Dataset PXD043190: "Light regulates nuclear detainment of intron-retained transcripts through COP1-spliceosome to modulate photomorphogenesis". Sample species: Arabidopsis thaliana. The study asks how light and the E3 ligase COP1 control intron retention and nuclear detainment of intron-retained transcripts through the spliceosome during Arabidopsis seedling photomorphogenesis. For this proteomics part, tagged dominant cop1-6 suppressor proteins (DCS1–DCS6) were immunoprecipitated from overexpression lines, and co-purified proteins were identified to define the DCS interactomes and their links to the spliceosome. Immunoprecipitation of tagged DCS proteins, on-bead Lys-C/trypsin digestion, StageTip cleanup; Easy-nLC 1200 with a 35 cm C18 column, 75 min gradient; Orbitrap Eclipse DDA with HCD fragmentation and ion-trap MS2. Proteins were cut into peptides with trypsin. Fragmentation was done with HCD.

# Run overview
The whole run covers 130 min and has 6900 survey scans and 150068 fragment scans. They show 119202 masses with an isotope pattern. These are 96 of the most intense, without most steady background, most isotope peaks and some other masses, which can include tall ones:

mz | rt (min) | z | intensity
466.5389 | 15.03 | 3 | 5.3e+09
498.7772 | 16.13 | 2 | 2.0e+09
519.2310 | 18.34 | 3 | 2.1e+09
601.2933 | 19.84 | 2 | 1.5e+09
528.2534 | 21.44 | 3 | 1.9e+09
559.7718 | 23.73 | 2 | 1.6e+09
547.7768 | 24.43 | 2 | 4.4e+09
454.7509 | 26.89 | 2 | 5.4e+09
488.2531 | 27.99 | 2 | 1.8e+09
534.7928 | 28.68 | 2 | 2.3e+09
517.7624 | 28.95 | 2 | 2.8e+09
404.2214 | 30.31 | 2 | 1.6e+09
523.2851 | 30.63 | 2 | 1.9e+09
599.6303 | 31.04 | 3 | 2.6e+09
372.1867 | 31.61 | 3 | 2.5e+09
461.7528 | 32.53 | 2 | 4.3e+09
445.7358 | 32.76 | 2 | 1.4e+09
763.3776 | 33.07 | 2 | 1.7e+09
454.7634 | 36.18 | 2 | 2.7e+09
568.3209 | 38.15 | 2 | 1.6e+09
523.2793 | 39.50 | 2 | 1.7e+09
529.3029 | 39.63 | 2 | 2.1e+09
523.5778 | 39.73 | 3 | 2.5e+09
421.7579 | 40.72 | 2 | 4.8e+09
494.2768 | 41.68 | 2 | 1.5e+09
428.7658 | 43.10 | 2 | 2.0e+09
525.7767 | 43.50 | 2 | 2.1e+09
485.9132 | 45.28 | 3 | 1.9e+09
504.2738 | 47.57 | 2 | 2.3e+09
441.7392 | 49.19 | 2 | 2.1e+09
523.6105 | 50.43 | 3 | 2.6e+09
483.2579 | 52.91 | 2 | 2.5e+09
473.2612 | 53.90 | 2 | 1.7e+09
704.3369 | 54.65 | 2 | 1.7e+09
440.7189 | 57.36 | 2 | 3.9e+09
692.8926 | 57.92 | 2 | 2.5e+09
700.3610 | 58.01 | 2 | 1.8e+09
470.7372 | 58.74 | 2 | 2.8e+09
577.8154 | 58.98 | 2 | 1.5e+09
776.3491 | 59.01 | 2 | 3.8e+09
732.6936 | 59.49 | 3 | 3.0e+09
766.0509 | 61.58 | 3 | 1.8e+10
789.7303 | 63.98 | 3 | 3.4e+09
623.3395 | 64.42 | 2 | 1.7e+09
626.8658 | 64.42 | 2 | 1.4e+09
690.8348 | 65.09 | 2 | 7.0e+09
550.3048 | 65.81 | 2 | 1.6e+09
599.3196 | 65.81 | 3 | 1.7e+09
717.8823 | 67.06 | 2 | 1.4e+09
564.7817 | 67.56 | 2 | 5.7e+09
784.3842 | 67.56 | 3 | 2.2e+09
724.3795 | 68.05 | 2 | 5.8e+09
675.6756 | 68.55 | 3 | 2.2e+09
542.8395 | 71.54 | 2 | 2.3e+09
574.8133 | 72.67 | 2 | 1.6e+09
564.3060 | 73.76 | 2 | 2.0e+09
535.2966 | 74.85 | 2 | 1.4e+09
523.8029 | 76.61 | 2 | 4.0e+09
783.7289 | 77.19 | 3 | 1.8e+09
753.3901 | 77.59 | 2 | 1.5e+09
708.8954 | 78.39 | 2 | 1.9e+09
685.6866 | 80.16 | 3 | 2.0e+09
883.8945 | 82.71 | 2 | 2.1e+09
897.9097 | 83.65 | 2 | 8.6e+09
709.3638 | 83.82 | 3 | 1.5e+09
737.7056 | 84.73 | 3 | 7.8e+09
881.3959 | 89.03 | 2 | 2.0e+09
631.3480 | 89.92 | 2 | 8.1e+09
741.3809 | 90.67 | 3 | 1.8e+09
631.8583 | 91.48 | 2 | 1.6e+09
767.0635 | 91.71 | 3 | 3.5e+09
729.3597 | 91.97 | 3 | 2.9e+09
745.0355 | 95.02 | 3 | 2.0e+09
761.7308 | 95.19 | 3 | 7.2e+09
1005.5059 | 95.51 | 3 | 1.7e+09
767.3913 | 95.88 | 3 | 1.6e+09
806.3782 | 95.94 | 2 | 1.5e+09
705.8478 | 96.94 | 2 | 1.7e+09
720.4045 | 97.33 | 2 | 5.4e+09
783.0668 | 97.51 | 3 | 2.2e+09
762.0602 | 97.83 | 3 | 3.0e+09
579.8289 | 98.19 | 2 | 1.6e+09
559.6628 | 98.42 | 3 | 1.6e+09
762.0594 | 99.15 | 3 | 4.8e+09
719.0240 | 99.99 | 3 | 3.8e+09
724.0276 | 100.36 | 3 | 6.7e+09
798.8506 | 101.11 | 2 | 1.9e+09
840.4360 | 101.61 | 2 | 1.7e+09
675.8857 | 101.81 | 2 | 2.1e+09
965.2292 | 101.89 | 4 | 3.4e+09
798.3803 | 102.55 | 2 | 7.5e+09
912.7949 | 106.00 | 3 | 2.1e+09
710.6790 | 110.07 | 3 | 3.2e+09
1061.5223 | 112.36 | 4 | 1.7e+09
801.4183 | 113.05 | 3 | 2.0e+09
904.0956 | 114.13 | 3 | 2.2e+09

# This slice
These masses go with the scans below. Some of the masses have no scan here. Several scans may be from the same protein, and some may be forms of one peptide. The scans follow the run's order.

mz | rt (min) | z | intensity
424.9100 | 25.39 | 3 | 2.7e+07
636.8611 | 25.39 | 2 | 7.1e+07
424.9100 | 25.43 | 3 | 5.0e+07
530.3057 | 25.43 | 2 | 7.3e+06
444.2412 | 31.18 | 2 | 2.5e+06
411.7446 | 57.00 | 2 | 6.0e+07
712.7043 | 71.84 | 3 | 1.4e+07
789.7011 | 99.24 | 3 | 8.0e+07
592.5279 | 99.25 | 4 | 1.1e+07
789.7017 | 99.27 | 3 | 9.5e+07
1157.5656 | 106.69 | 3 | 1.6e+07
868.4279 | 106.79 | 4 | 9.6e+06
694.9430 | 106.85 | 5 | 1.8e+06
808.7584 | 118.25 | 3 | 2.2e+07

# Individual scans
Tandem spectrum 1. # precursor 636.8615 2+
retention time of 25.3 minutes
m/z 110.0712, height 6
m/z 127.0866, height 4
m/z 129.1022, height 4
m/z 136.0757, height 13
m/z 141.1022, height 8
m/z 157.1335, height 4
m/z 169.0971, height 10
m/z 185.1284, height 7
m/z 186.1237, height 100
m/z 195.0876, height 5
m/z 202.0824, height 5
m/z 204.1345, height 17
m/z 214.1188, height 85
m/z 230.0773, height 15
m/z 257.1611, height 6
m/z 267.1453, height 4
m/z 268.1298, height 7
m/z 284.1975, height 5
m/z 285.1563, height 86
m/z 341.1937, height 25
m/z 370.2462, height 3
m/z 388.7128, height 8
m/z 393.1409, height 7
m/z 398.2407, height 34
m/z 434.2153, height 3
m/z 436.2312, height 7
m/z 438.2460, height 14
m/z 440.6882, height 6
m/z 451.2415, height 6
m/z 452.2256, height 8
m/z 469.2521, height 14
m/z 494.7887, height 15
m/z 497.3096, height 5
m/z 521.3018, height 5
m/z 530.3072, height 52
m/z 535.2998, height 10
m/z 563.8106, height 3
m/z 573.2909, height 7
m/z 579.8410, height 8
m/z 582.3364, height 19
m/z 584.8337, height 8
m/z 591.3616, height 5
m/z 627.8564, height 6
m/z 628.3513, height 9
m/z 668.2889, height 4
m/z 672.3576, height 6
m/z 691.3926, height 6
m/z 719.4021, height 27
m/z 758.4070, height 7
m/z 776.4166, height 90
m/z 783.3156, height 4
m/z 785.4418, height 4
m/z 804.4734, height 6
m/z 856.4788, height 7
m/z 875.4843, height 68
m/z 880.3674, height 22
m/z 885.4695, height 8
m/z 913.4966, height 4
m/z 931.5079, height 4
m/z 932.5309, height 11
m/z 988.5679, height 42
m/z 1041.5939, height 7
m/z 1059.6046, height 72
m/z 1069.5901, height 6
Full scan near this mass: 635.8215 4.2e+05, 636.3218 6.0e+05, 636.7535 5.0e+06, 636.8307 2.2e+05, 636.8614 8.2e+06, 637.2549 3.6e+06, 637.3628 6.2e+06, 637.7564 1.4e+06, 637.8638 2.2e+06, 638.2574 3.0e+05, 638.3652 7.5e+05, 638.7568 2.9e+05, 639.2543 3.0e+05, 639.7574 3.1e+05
Proposed peptide: NVALVGHLQHGK - near certain
Source protein: 110 kDa U5 small nuclear ribonucleoprotein component CLO (CLO, Q9LNC5) (or a close relative)
Peak identities:
204.13,y(2)
341.19,y(3)
469.25,y(4)
582.34,y(5)
719.40,y(6)
776.42,y(7)
388.71,y(7)(2+)
875.48,y(8)
438.25,y(8)(2+)
988.57,y(9)
494.79,y(9)(2+)
1059.60,y(10)
530.31,y(10)(2+)
579.84,y(11)(2+)
214.12,b(2)
285.16,b(3)
398.24,b(4)
497.31,b(5)
691.39,b(7)
804.47,b(8)
932.53,b(9)
1069.59,b(10)
535.30,b(10)(2+)
563.81,b(11)(2+)
129.10,y(1)-H2O
451.24,y(4)-H2O
452.23,y(4)-NH3
267.15,b(3)-H2O
268.13,b(3)-NH3
186.12,a(2)
257.16,a(3)
370.25,a(4)
1041.59,a(10)
627.86,prec-H2O(2+)
628.35,prec-NH3(2+)
157.13,internal-AL-CO
185.13,internal-AL
195.09,internal-GH
284.20,internal-VAL
436.23,internal-GHLQ
110.07,immonium H

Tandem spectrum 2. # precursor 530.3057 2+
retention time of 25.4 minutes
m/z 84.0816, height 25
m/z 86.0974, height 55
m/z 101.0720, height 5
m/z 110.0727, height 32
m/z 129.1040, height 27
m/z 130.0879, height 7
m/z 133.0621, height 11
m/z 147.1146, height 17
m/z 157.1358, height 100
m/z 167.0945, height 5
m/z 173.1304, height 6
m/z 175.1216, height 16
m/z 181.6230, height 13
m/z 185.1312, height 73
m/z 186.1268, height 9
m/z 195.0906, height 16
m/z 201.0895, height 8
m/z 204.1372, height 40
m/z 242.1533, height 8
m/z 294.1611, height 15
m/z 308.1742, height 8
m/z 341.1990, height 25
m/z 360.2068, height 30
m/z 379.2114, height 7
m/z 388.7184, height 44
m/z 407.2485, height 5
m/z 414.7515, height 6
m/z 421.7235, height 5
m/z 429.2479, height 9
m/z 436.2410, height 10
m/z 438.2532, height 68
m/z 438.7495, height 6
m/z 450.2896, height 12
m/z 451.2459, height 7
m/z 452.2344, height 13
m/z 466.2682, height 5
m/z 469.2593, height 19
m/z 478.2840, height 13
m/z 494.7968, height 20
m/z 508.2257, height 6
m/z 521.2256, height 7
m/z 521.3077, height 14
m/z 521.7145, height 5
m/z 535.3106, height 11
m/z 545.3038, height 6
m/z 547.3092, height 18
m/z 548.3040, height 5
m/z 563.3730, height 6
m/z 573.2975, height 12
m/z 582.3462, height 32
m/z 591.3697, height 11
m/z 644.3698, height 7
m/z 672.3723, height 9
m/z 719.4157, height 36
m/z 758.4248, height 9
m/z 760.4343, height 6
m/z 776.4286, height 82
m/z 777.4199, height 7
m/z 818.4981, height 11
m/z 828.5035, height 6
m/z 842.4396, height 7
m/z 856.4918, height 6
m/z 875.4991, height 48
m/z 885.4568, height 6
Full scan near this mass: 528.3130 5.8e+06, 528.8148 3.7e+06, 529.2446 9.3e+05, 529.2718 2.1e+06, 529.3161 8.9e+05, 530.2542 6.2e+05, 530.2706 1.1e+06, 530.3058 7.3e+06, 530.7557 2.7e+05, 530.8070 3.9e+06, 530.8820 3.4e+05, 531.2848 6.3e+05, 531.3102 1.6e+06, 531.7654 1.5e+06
Against scan 1, the neutral mass is about 213.11 Da lighter. The two peak together, so the shorter may have broken off the longer in the ion source. The peaks in common include that scan's y(3), y(4), y(5), y(7), y(7)(2+), y(8), y(8)(2+) and y(9)(2+). Moved by the same mass: that scan's b(4) to 185.13 (b(2) here), b(7) to 478.28 (b(5) here), b(8) to 591.37 (b(6) here), b(10) to 856.49 (b(8) here).
Proposed peptide: ALVGHLQHGK - near certain
Source protein: 110 kDa U5 small nuclear ribonucleoprotein component CLO (CLO, Q9LNC5) (or a close relative)
Peak identities:
147.11,y(1)
204.14,y(2)
341.20,y(3)
469.26,y(4)
582.35,y(5)
360.21,y(6)(2+)
776.43,y(7)
388.72,y(7)(2+)
875.50,y(8)
438.25,y(8)(2+)
494.80,y(9)(2+)
185.13,b(2)
478.28,b(5)
591.37,b(6)
856.49,b(8)
129.10,y(1)-H2O
130.09,y(1)-NH3
186.13,y(2)-H2O
451.25,y(4)-H2O
452.23,y(4)-NH3
157.14,a(2)
450.29,a(5)
563.37,a(6)
521.31,prec-H2O(2+)
167.09,internal-GH-CO
195.09,internal-GH
242.15,internal-LQ
294.16,internal-VGH
308.17,internal-GHL
407.25,internal-LVGH
84.08,immonium K-NH3
86.10,immonium L/I
101.07,immonium Q
110.07,immonium H

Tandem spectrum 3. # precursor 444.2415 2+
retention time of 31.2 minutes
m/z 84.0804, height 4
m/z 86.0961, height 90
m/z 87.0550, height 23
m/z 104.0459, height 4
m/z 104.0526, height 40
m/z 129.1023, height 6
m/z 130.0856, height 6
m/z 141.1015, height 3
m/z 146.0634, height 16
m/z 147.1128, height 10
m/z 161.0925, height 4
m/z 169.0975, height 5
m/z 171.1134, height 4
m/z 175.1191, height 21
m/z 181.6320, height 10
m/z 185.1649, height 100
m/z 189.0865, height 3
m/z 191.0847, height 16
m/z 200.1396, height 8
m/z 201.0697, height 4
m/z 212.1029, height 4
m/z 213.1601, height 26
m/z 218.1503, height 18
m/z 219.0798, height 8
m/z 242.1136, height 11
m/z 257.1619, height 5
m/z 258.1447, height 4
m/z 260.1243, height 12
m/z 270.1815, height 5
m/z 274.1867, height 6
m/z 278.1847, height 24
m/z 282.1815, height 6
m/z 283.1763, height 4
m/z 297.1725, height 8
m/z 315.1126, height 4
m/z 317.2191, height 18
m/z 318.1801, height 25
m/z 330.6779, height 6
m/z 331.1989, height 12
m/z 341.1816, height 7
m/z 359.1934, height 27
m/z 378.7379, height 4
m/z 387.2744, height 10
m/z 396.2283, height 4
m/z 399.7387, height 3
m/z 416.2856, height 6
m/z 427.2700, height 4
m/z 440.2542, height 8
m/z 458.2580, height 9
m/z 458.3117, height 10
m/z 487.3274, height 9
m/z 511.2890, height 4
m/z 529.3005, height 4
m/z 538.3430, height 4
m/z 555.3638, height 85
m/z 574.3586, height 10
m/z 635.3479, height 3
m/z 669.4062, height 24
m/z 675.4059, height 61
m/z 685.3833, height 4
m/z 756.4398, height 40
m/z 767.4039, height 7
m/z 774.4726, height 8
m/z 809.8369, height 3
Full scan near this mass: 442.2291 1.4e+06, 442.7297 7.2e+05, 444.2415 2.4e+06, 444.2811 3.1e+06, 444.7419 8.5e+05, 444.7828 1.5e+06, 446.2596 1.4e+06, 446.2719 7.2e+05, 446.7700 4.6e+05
Proposed peptide: MSNPALVR - near certain
Source protein: 110 kDa U5 small nuclear ribonucleoprotein component CLO (CLO, Q9LNC5) (or a close relative)
Peak identities:
175.12,y(1)
274.19,y(2)
387.27,y(3)
458.31,y(4)
555.36,y(5)
278.18,y(5)(2+)
669.41,y(6)
756.44,y(7)
219.08,b(2)
257.16,y(2)-NH3
538.34,y(5)-NH3
201.07,b(2)-H2O
315.11,b(3)-H2O
191.08,a(2)
141.10,internal-PA-CO
169.10,internal-PA
185.16,internal-LV-CO
212.10,internal-NP
213.16,internal-LV
282.18,internal-PAL
396.23,internal-NPAL
86.10,immonium L/I
87.06,immonium N
104.05,immonium M

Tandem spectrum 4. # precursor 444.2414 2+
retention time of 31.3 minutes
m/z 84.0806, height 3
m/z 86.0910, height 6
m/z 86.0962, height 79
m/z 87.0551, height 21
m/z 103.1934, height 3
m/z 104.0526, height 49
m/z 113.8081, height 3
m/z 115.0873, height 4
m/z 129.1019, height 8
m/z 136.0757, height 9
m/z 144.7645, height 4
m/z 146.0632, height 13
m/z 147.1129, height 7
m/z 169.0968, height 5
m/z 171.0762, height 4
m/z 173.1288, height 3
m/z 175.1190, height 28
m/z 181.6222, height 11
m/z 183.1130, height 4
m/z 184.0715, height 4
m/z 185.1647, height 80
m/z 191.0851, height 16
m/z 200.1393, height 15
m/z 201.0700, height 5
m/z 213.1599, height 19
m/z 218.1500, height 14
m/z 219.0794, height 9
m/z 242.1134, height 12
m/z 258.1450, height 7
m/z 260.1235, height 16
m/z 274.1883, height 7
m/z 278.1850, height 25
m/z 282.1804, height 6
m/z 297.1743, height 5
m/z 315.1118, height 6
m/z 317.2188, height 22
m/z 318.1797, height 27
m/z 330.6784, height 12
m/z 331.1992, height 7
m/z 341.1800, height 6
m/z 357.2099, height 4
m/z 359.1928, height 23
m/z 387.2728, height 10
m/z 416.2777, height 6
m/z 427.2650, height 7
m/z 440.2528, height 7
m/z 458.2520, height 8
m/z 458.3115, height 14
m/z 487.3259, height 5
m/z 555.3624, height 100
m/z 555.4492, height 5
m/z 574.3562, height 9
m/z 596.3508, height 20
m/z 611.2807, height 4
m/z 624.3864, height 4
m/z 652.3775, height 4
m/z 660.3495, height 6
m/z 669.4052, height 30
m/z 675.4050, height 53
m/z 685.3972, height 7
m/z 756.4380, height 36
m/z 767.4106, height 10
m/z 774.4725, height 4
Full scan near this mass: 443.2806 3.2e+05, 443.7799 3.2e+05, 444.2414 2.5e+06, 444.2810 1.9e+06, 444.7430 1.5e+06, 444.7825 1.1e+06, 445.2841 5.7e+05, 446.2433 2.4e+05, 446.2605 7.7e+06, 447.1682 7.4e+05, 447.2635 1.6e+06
The same precursor as scan 3 and at about the same time. Recurring here: scan 3's y(1), y(2), y(3), y(4), y(5), y(5)(2+), y(6) and y(7).
Proposed peptide: MSNPALVR - near certain
Source protein: 110 kDa U5 small nuclear ribonucleoprotein component CLO (CLO, Q9LNC5) (or a close relative)
Peak identities:
175.12,y(1)
274.19,y(2)
387.27,y(3)
458.31,y(4)
555.36,y(5)
278.19,y(5)(2+)
669.41,y(6)
756.44,y(7)
219.08,b(2)
652.38,y(6)-NH3
201.07,b(2)-H2O
315.11,b(3)-H2O
191.09,a(2)
169.10,internal-PA
185.16,internal-LV-CO
213.16,internal-LV
282.18,internal-PAL
86.10,immonium L/I
87.06,immonium N
104.05,immonium M

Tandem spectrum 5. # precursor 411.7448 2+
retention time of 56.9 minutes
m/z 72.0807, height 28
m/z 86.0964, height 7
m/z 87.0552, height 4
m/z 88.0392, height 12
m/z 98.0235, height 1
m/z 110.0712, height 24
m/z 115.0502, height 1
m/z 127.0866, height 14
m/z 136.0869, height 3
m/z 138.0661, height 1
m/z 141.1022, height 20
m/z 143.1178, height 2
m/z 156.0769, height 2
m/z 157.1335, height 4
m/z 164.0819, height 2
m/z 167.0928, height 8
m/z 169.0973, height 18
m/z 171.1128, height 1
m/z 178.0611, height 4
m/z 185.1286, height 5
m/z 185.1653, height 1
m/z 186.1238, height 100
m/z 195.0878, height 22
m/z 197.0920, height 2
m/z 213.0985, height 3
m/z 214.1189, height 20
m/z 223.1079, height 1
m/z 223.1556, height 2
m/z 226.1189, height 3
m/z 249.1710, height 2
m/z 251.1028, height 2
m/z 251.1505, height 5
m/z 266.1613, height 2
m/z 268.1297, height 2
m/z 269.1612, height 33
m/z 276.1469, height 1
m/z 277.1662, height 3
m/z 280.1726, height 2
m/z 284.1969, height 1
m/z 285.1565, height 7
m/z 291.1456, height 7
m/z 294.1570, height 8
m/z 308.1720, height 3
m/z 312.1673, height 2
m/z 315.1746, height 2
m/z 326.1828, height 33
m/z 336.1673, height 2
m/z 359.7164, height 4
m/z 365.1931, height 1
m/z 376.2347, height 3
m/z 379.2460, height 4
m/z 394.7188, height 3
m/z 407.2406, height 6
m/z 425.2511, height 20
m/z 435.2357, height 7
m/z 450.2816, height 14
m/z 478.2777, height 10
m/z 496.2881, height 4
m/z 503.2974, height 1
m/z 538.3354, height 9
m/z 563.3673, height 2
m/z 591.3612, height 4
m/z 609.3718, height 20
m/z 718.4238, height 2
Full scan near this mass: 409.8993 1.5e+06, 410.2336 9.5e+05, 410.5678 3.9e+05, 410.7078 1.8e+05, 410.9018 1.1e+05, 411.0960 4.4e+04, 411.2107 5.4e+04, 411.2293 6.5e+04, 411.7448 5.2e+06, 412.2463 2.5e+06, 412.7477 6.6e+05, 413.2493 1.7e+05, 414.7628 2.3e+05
Relative to scan 1, this peptide measures about 450.23 Da lighter. The peaks in common include scan 1's b(2) and b(3). Shifted by that mass: scan 1's y(6) to 269.16 (y(2) here), y(7) to 326.18 (y(3) here), y(8) to 425.25 (y(4) here), y(9) to 538.34 (y(5) here), y(10) to 609.37 (y(6) here).
Proposed peptide: NVALVGHL - near certain
Source protein: 110 kDa U5 small nuclear ribonucleoprotein component CLO (CLO, Q9LNC5) (or a close relative)
Peak identities:
269.16,y(2)
326.18,y(3)
425.25,y(4)
538.34,y(5)
609.37,y(6)
214.12,b(2)
285.16,b(3)
251.15,y(2)-H2O
308.17,y(3)-H2O
407.24,y(4)-H2O
197.09,b(2)-NH3
268.13,b(3)-NH3
87.06,a(1)
186.12,a(2)
143.12,internal-VA-CO
157.13,internal-AL-CO
167.09,internal-GH-CO
171.11,internal-VA
185.13,internal-AL
195.09,internal-GH
284.20,internal-VAL
294.16,internal-VGH
72.08,immonium V
86.10,immonium L/I
110.07,immonium H

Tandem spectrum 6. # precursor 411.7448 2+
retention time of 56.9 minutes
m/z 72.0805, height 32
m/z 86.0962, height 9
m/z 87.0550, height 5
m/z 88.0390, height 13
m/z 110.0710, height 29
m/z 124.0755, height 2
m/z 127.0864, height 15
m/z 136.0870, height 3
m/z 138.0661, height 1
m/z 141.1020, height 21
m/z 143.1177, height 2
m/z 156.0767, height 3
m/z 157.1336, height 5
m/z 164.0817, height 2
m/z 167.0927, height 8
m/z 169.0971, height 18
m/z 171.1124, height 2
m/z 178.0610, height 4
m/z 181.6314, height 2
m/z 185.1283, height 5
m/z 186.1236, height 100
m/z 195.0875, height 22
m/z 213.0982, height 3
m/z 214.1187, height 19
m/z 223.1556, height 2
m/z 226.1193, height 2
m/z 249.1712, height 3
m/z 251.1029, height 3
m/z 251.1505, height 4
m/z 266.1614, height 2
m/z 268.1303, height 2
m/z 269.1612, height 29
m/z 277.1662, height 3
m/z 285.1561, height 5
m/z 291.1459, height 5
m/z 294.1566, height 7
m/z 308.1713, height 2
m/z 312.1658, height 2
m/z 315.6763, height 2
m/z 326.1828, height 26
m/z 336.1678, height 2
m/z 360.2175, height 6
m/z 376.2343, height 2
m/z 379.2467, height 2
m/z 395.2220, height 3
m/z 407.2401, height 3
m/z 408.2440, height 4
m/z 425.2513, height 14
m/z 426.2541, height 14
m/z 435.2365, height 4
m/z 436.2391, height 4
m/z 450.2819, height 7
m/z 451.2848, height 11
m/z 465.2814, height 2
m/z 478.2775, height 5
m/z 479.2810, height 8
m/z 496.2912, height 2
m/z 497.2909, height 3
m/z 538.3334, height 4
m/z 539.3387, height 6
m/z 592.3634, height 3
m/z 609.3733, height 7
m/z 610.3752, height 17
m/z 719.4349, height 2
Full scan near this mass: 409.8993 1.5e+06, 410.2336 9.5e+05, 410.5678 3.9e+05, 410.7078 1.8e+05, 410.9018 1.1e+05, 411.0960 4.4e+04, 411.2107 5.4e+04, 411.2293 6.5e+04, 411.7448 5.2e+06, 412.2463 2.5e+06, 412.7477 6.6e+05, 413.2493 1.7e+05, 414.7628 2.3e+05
Same precursor as scan 5 and at about the same time. The peaks in common include that scan's b(2), b(3), y(2), y(3), y(4), y(5) and y(6).
Proposed peptide: NVALVGHL - near certain
Source protein: 110 kDa U5 small nuclear ribonucleoprotein component CLO (CLO, Q9LNC5) (or a close relative)
Peak identities:
269.16,y(2)
326.18,y(3)
425.25,y(4)
538.33,y(5)
609.37,y(6)
214.12,b(2)
285.16,b(3)
251.15,y(2)-H2O
308.17,y(3)-H2O
407.24,y(4)-H2O
268.13,b(3)-NH3
87.06,a(1)
186.12,a(2)
143.12,internal-VA-CO
157.13,internal-AL-CO
167.09,internal-GH-CO
171.11,internal-VA
185.13,internal-AL
195.09,internal-GH
294.16,internal-VGH
72.08,immonium V
86.10,immonium L/I
110.07,immonium H

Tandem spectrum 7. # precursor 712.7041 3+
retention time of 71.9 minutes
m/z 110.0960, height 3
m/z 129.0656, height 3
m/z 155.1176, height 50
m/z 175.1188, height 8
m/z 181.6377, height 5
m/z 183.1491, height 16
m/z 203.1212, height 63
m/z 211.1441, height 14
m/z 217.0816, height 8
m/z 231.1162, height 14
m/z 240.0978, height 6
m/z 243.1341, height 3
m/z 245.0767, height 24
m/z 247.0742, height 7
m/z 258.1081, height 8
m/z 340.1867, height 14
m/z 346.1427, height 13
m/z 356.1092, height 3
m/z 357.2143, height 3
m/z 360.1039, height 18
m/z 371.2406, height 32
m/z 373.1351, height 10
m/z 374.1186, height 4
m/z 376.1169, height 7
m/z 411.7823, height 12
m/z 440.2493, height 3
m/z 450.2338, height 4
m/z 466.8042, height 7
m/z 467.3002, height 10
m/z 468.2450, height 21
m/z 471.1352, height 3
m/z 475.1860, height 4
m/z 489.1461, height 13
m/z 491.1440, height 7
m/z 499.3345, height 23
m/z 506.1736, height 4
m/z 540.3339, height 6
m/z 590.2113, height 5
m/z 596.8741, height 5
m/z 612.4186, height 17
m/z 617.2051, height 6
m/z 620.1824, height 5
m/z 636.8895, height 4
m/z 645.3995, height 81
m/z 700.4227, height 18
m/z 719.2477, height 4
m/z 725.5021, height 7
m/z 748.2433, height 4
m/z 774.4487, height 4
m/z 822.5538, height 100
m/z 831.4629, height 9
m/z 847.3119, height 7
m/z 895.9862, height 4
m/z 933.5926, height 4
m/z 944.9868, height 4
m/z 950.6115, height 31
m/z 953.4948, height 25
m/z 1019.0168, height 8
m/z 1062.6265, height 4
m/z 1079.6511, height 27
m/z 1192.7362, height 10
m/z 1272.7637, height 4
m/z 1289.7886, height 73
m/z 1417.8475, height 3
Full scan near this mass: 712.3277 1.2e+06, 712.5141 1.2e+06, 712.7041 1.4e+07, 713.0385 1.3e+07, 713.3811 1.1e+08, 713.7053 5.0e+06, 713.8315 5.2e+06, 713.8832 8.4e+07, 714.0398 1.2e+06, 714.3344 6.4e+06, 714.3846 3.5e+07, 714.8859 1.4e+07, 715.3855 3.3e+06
Proposed peptide: VMDEDEQPLEQPIIKPVR - near certain
Source protein: 110 kDa U5 small nuclear ribonucleoprotein component CLO (CLO, Q9LNC5)
Peak identities:
175.12,y(1)
371.24,y(3)
499.33,y(4)
612.42,y(5)
725.50,y(6)
822.55,y(7)
411.78,y(7)(2+)
950.61,y(8)
1079.65,y(9)
540.33,y(9)(2+)
1192.74,y(10)
596.87,y(10)(2+)
1289.79,y(11)
645.40,y(11)(2+)
1417.85,y(12)
831.46,y(14)(2+)
895.99,y(15)(2+)
953.49,y(16)(2+)
1019.02,y(17)(2+)
231.12,b(2)
346.14,b(3)
475.19,b(4)
590.21,b(5)
719.25,b(6)
847.31,b(7)
933.59,y(8)-NH3
467.30,y(8)-NH3(2+)
1062.63,y(9)-NH3
1272.76,y(11)-NH3
636.89,y(11)-NH3(2+)
700.42,y(12)-H2O(2+)
944.99,y(16)-NH3(2+)
203.12,a(2)
183.15,internal-PL-CO
211.14,internal-PL
217.08,internal-DE-CO
240.10,internal-EQ-H2O
243.13,internal-LE
245.08,internal-DE
247.07,internal-MD
258.11,internal-EQ
340.19,internal-PLE
356.11,internal-EDE-H2O
360.10,internal-DED
373.14,internal-DEQ
374.12,internal-EDE
376.12,internal-MDE
468.25,internal-EQPL
489.15,internal-DEDE
491.14,internal-MDED

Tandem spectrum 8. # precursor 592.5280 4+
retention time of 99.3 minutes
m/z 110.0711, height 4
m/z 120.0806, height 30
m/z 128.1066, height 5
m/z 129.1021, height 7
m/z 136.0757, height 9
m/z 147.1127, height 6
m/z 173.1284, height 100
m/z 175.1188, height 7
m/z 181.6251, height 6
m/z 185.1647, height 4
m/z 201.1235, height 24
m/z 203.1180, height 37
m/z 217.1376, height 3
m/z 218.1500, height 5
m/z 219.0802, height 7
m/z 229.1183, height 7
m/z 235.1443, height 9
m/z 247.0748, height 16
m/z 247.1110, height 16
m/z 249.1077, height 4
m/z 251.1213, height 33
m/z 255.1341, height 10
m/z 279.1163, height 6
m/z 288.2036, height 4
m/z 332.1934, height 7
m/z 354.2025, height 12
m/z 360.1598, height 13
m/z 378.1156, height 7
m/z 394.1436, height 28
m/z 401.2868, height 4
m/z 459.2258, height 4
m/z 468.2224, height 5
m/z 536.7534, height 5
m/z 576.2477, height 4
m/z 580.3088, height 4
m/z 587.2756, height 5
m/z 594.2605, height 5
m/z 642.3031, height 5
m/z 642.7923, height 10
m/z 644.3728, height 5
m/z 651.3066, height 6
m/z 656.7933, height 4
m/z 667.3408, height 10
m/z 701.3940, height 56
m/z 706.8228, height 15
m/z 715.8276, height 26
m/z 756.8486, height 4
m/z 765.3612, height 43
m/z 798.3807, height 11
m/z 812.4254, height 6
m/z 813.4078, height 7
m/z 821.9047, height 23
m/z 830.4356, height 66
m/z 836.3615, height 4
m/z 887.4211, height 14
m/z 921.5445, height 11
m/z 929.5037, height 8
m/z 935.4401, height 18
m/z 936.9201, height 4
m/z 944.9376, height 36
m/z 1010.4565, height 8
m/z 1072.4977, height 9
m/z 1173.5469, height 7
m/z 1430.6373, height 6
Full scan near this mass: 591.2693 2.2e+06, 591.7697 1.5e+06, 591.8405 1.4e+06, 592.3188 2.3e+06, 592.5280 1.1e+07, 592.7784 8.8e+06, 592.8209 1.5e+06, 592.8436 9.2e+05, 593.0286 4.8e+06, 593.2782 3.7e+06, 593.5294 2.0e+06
Proposed peptide: TVFMDMLVEQTHHMSTFNAK - near certain
Source protein: 110 kDa U5 small nuclear ribonucleoprotein component CLO (CLO, Q9LNC5)
Peak identities:
147.11,y(1)
218.15,y(2)
332.19,y(3)
580.31,y(5)
667.34,y(6)
798.38,y(7)
935.44,y(8)
468.22,y(8)(2+)
1072.50,y(9)
536.75,y(9)(2+)
1173.55,y(10)
587.28,y(10)(2+)
651.31,y(11)(2+)
1430.64,y(12)
715.83,y(12)(2+)
765.36,y(13)(2+)
821.90,y(14)(2+)
887.42,y(15)(2+)
1010.46,y(17)(2+)
201.12,b(2)
594.26,b(5)
129.10,y(1)-H2O
642.30,y(11)-H2O(2+)
642.79,y(11)-NH3(2+)
706.82,y(12)-H2O(2+)
756.85,y(13)-NH3(2+)
576.25,b(5)-H2O
173.13,a(2)
219.08,internal-MS
229.12,internal-VE
247.07,internal-MD
251.12,internal-FM-CO
279.12,internal-FM
360.16,internal-DML
378.12,internal-MDM
394.14,internal-FMD
459.23,internal-DMLV
110.07,immonium H
120.08,immonium F

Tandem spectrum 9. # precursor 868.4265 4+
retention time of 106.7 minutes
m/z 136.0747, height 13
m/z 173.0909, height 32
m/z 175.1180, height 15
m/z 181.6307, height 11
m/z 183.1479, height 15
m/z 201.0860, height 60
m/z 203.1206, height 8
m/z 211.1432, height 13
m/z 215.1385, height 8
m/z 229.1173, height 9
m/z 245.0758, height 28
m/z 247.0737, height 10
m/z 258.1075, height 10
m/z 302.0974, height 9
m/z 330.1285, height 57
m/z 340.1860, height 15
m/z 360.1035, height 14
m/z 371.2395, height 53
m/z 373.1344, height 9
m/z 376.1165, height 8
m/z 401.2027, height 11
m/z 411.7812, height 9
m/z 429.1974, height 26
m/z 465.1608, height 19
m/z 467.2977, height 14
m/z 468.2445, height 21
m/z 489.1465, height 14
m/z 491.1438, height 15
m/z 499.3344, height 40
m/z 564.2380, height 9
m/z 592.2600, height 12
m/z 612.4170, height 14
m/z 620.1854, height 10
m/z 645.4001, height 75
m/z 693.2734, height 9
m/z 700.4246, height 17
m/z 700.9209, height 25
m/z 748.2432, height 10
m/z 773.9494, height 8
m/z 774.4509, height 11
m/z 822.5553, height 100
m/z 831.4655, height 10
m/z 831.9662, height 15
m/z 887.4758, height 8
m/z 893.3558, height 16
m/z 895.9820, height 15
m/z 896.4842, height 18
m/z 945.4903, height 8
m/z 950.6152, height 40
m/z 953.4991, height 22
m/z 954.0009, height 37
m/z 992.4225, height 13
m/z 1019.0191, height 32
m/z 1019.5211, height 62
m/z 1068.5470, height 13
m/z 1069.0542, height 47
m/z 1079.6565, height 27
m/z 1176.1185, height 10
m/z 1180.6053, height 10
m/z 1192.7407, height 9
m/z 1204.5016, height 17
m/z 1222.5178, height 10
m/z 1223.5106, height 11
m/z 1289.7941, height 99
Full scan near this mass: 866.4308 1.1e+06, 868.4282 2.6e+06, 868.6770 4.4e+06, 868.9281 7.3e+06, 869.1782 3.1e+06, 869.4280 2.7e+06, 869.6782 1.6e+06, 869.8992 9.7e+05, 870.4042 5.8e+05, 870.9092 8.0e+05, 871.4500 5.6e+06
Relative to scan 7, this peptide measures about 1334.59 Da heavier. Recurring here: scan 7's y(9), y(10), y(11), y(11)(2+), y(14)(2+), y(15)(2+), y(16)(2+) and y(17)(2+).
Proposed peptide: AEEVYGEDVETLVMDEDEQPLEQPIIKPVR - near certain
Source protein: 110 kDa U5 small nuclear ribonucleoprotein component CLO (CLO, Q9LNC5)
Peak identities:
175.12,y(1)
371.24,y(3)
499.33,y(4)
612.42,y(5)
822.56,y(7)
411.78,y(7)(2+)
950.62,y(8)
1079.66,y(9)
1192.74,y(10)
1289.79,y(11)
645.40,y(11)(2+)
773.95,y(13)(2+)
831.47,y(14)(2+)
895.98,y(15)(2+)
953.50,y(16)(2+)
1019.02,y(17)(2+)
1068.55,y(18)(2+)
201.09,b(2)
330.13,b(3)
429.20,b(4)
592.26,b(5)
893.36,b(8)
992.42,b(9)
1222.52,b(11)
467.30,y(8)-NH3(2+)
700.42,y(12)-H2O(2+)
700.92,y(12)-NH3(2+)
887.48,y(15)-NH3(2+)
1204.50,b(11)-H2O
173.09,a(2)
401.20,a(4)
183.15,internal-PL-CO
211.14,internal-PL
215.14,internal-TL
229.12,internal-EV
245.08,internal-ED
247.07,internal-MD
258.11,internal-EQ
302.10,internal-GED
340.19,internal-PLE
360.10,internal-DED
373.13,internal-DEQ
376.12,internal-MDE
465.16,internal-YGED
468.24,internal-EQPL
489.15,internal-DEDE
491.14,internal-MDED
136.07,immonium Y
774.45,y(13)(2+) M+1
831.97,y(14)(2+) M+1
896.48,y(15)(2+) M+1
954.00,y(16)(2+) M+1
1019.52,y(17)(2+) M+1
1223.51,b(11) M+1

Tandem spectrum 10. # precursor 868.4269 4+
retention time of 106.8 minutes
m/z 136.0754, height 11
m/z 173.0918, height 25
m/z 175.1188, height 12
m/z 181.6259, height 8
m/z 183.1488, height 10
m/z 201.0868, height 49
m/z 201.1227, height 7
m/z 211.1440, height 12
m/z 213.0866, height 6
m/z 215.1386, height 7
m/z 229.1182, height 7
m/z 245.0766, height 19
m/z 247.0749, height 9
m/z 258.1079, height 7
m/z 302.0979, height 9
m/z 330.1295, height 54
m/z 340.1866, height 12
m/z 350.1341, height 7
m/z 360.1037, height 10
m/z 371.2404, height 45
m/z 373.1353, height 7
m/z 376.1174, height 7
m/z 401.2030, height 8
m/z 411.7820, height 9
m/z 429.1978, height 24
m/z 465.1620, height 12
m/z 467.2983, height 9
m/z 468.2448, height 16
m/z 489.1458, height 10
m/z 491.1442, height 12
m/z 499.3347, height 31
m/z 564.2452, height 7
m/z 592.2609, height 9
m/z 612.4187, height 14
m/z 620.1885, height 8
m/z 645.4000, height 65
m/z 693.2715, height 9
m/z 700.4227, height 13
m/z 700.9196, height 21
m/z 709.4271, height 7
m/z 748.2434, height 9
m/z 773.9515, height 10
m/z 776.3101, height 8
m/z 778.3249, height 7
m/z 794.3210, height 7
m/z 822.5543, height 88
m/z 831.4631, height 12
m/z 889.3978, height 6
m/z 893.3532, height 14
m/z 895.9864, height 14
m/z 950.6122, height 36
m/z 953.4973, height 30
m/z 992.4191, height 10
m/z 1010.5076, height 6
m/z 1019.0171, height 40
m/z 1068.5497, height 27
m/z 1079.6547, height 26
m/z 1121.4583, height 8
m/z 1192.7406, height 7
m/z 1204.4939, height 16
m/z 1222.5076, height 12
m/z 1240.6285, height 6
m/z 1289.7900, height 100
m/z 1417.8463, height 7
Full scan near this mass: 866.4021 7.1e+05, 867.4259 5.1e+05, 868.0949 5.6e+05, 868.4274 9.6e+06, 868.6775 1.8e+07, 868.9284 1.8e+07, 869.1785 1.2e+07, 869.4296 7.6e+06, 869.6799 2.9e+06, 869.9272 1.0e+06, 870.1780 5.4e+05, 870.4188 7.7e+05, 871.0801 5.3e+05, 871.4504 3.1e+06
The same precursor as scan 9 and at about the same time. The peaks in common include scan 9's y(11), y(11)(2+), y(13)(2+), y(14)(2+), y(15)(2+), y(16)(2+), y(17)(2+) and y(18)(2+).
Proposed peptide: AEEVYGEDVETLVMDEDEQPLEQPIIKPVR - near certain
Source protein: 110 kDa U5 small nuclear ribonucleoprotein component CLO (CLO, Q9LNC5)
Peak identities:
175.12,y(1)
371.24,y(3)
499.33,y(4)
612.42,y(5)
822.55,y(7)
411.78,y(7)(2+)
950.61,y(8)
1079.65,y(9)
1192.74,y(10)
1289.79,y(11)
645.40,y(11)(2+)
1417.85,y(12)
709.43,y(12)(2+)
773.95,y(13)(2+)
831.46,y(14)(2+)
895.99,y(15)(2+)
953.50,y(16)(2+)
1019.02,y(17)(2+)
1068.55,y(18)(2+)
201.09,b(2)
330.13,b(3)
429.20,b(4)
592.26,b(5)
778.32,b(7)
893.35,b(8)
992.42,b(9)
1121.46,b(10)
1222.51,b(11)
467.30,y(8)-NH3(2+)
700.42,y(12)-H2O(2+)
700.92,y(12)-NH3(2+)
1010.51,y(17)-NH3(2+)
1204.49,b(11)-H2O
173.09,a(2)
401.20,a(4)
183.15,internal-PL-CO
201.12,internal-EV-CO
211.14,internal-PL
215.14,internal-TL
229.12,internal-EV
245.08,internal-ED
247.07,internal-MD
258.11,internal-EQ
302.10,internal-GED
340.19,internal-PLE
350.13,internal-YGE
360.10,internal-DED
373.14,internal-DEQ
376.12,internal-MDE
465.16,internal-YGED
468.24,internal-EQPL
489.15,internal-DEDE
491.14,internal-MDED
136.08,immonium Y

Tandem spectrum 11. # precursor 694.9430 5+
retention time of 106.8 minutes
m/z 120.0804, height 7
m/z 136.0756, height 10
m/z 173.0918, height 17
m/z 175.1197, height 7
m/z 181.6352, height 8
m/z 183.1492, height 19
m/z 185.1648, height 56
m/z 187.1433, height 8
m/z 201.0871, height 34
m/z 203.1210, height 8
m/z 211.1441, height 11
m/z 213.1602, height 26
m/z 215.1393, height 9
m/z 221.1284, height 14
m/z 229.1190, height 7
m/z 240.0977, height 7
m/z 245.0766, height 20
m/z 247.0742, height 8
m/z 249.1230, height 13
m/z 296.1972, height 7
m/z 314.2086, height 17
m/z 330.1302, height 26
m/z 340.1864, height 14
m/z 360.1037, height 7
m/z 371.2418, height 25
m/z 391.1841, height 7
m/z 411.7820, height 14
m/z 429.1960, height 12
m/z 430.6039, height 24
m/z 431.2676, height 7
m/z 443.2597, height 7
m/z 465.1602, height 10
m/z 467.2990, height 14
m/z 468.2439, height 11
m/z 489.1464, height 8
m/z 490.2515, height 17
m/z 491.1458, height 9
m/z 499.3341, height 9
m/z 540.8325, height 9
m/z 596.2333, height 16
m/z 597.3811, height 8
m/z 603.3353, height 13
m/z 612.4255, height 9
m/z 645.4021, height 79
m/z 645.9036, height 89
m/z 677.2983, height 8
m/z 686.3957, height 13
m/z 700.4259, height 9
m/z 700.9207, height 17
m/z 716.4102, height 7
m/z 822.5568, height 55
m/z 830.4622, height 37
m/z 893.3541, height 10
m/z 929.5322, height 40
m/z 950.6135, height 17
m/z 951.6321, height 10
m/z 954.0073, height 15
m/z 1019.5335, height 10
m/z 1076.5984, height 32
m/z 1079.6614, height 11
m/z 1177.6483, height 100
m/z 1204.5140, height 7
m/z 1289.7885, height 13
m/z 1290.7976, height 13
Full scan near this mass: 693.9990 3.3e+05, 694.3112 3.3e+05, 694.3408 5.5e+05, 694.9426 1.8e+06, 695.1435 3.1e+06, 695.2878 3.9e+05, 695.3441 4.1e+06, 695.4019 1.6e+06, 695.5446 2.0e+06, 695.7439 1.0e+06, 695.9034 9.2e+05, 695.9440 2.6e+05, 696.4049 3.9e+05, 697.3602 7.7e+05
The same neutral mass as scan 10, at another charge and at about the same time. The peaks in common include scan 10's y(4), y(5), y(7), y(7)(2+), y(8), y(9), y(11) and y(11)(2+).
Proposed peptide: AEEVYGEDVETLVMDEDEQPLEQPIIKPVR - very likely
Source protein: 110 kDa U5 small nuclear ribonucleoprotein component CLO (CLO, Q9LNC5)
Peak identities:
175.12,y(1)
371.24,y(3)
499.33,y(4)
612.43,y(5)
822.56,y(7)
411.78,y(7)(2+)
950.61,y(8)
1079.66,y(9)
1289.79,y(11)
645.40,y(11)(2+)
430.60,y(11)(3+)
201.09,b(2)
330.13,b(3)
429.20,b(4)
893.35,b(8)
467.30,y(8)-NH3(2+)
700.43,y(12)-H2O(2+)
700.92,y(12)-NH3(2+)
1204.51,b(11)-H2O
173.09,a(2)
296.20,internal-TLV-H2O
314.21,internal-TLV
340.19,internal-PLE
360.10,internal-DED
465.16,internal-YGED
468.24,internal-EQPL
489.15,internal-DEDE
491.15,internal-MDED
136.08,immonium Y
645.90,y(11)(2+) M+1
1290.80,y(11) M+1

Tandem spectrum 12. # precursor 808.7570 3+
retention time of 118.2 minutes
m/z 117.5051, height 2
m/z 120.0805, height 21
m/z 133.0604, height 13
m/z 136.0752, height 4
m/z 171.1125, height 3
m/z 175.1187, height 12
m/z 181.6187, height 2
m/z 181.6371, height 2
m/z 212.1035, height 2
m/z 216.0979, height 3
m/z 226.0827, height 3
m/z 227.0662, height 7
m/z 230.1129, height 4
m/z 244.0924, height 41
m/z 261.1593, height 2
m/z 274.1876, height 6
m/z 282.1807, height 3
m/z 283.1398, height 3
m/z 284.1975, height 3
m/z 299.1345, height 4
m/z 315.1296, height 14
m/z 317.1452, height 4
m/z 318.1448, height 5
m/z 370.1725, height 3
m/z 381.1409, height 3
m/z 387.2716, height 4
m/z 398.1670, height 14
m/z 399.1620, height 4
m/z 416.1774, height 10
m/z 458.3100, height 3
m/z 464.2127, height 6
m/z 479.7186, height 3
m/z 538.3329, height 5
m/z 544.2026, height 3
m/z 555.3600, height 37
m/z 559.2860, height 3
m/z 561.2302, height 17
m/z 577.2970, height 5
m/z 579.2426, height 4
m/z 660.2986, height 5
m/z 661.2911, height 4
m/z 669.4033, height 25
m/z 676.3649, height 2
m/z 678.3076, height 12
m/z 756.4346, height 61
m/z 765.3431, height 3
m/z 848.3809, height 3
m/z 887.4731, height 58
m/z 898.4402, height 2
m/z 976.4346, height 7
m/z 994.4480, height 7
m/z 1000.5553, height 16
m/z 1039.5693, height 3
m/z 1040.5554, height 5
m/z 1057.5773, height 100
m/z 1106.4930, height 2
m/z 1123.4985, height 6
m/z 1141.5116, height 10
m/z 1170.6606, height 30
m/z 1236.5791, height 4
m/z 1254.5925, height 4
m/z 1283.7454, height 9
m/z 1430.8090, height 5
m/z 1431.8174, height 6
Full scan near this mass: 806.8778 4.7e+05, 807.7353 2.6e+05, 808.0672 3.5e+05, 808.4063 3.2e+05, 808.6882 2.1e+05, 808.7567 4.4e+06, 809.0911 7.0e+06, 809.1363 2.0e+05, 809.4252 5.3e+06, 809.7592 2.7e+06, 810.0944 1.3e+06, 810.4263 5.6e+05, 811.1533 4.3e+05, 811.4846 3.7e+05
Against scan 3, this peptide measures about 1536.78 Da heavier. Shared peaks include scan 3's y(1), y(2), y(3), y(4), y(5), y(6) and y(7).
Proposed peptide: DQATYVSTQFLIGLMSNPALVR - near certain
Source protein: 110 kDa U5 small nuclear ribonucleoprotein component CLO (CLO, Q9LNC5)
Peak identities:
175.12,y(1)
274.19,y(2)
387.27,y(3)
458.31,y(4)
555.36,y(5)
669.40,y(6)
756.43,y(7)
887.47,y(8)
1000.56,y(9)
1057.58,y(10)
1170.66,y(11)
1283.75,y(12)
1430.81,y(13)
244.09,b(2)
315.13,b(3)
416.18,b(4)
579.24,b(5)
678.31,b(6)
765.34,b(7)
994.45,b(9)
1141.51,b(10)
1254.59,b(11)
538.33,y(5)-NH3
1039.57,y(10)-H2O
1040.56,y(10)-NH3
226.08,b(2)-H2O
227.07,b(2)-NH3
398.17,b(4)-H2O
561.23,b(5)-H2O
660.30,b(6)-H2O
661.29,b(6)-NH3
848.38,b(8)-H2O
976.43,b(9)-H2O
1123.50,b(10)-H2O
1236.58,b(11)-H2O
216.10,a(2)
171.11,internal-IG
212.10,internal-NP
230.11,internal-TQ
261.16,internal-FL
282.18,internal-PAL
283.14,internal-NPA
284.20,internal-LIG
299.13,internal-SNP
317.15,internal-STQ
370.17,internal-SNPA
464.21,internal-QATY
120.08,immonium F
136.08,immonium Y
1431.82,y(13) M+1

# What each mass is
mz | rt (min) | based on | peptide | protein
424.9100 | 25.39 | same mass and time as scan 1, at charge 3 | NVALVGHLQHGK | CLO (or a close relative)
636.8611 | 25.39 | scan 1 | NVALVGHLQHGK | CLO (or a close relative)
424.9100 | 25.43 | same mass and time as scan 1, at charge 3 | NVALVGHLQHGK | CLO (or a close relative)
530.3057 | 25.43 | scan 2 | ALVGHLQHGK | CLO (or a close relative)
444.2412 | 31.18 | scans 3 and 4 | MSNPALVR | CLO (or a close relative)
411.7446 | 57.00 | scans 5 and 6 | NVALVGHL | CLO (or a close relative)
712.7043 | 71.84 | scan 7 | VMDEDEQPLEQPIIKPVR | CLO
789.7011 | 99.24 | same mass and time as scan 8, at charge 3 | TVFMDMLVEQTHHMSTFNAK | CLO
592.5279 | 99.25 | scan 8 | TVFMDMLVEQTHHMSTFNAK | CLO
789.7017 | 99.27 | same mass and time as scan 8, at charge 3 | TVFMDMLVEQTHHMSTFNAK | CLO
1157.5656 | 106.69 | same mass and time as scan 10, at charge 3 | AEEVYGEDVETLVMDEDEQPLEQPIIKPVR | CLO
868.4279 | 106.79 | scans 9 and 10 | AEEVYGEDVETLVMDEDEQPLEQPIIKPVR | CLO
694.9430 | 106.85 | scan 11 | AEEVYGEDVETLVMDEDEQPLEQPIIKPVR | CLO
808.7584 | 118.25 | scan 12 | DQATYVSTQFLIGLMSNPALVR | CLO

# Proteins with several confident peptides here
- Scans 1, 2, 3, 4, 5, 6, 7, 8, 9, 10, 11 and 12: 8 peptides of 110 kDa U5 small nuclear ribonucleoprotein component CLO (CLO, Q9LNC5). These scans cover residues 79-108 and 118-171 of its 987 residues. 4 of the peptides could also come from a close relative.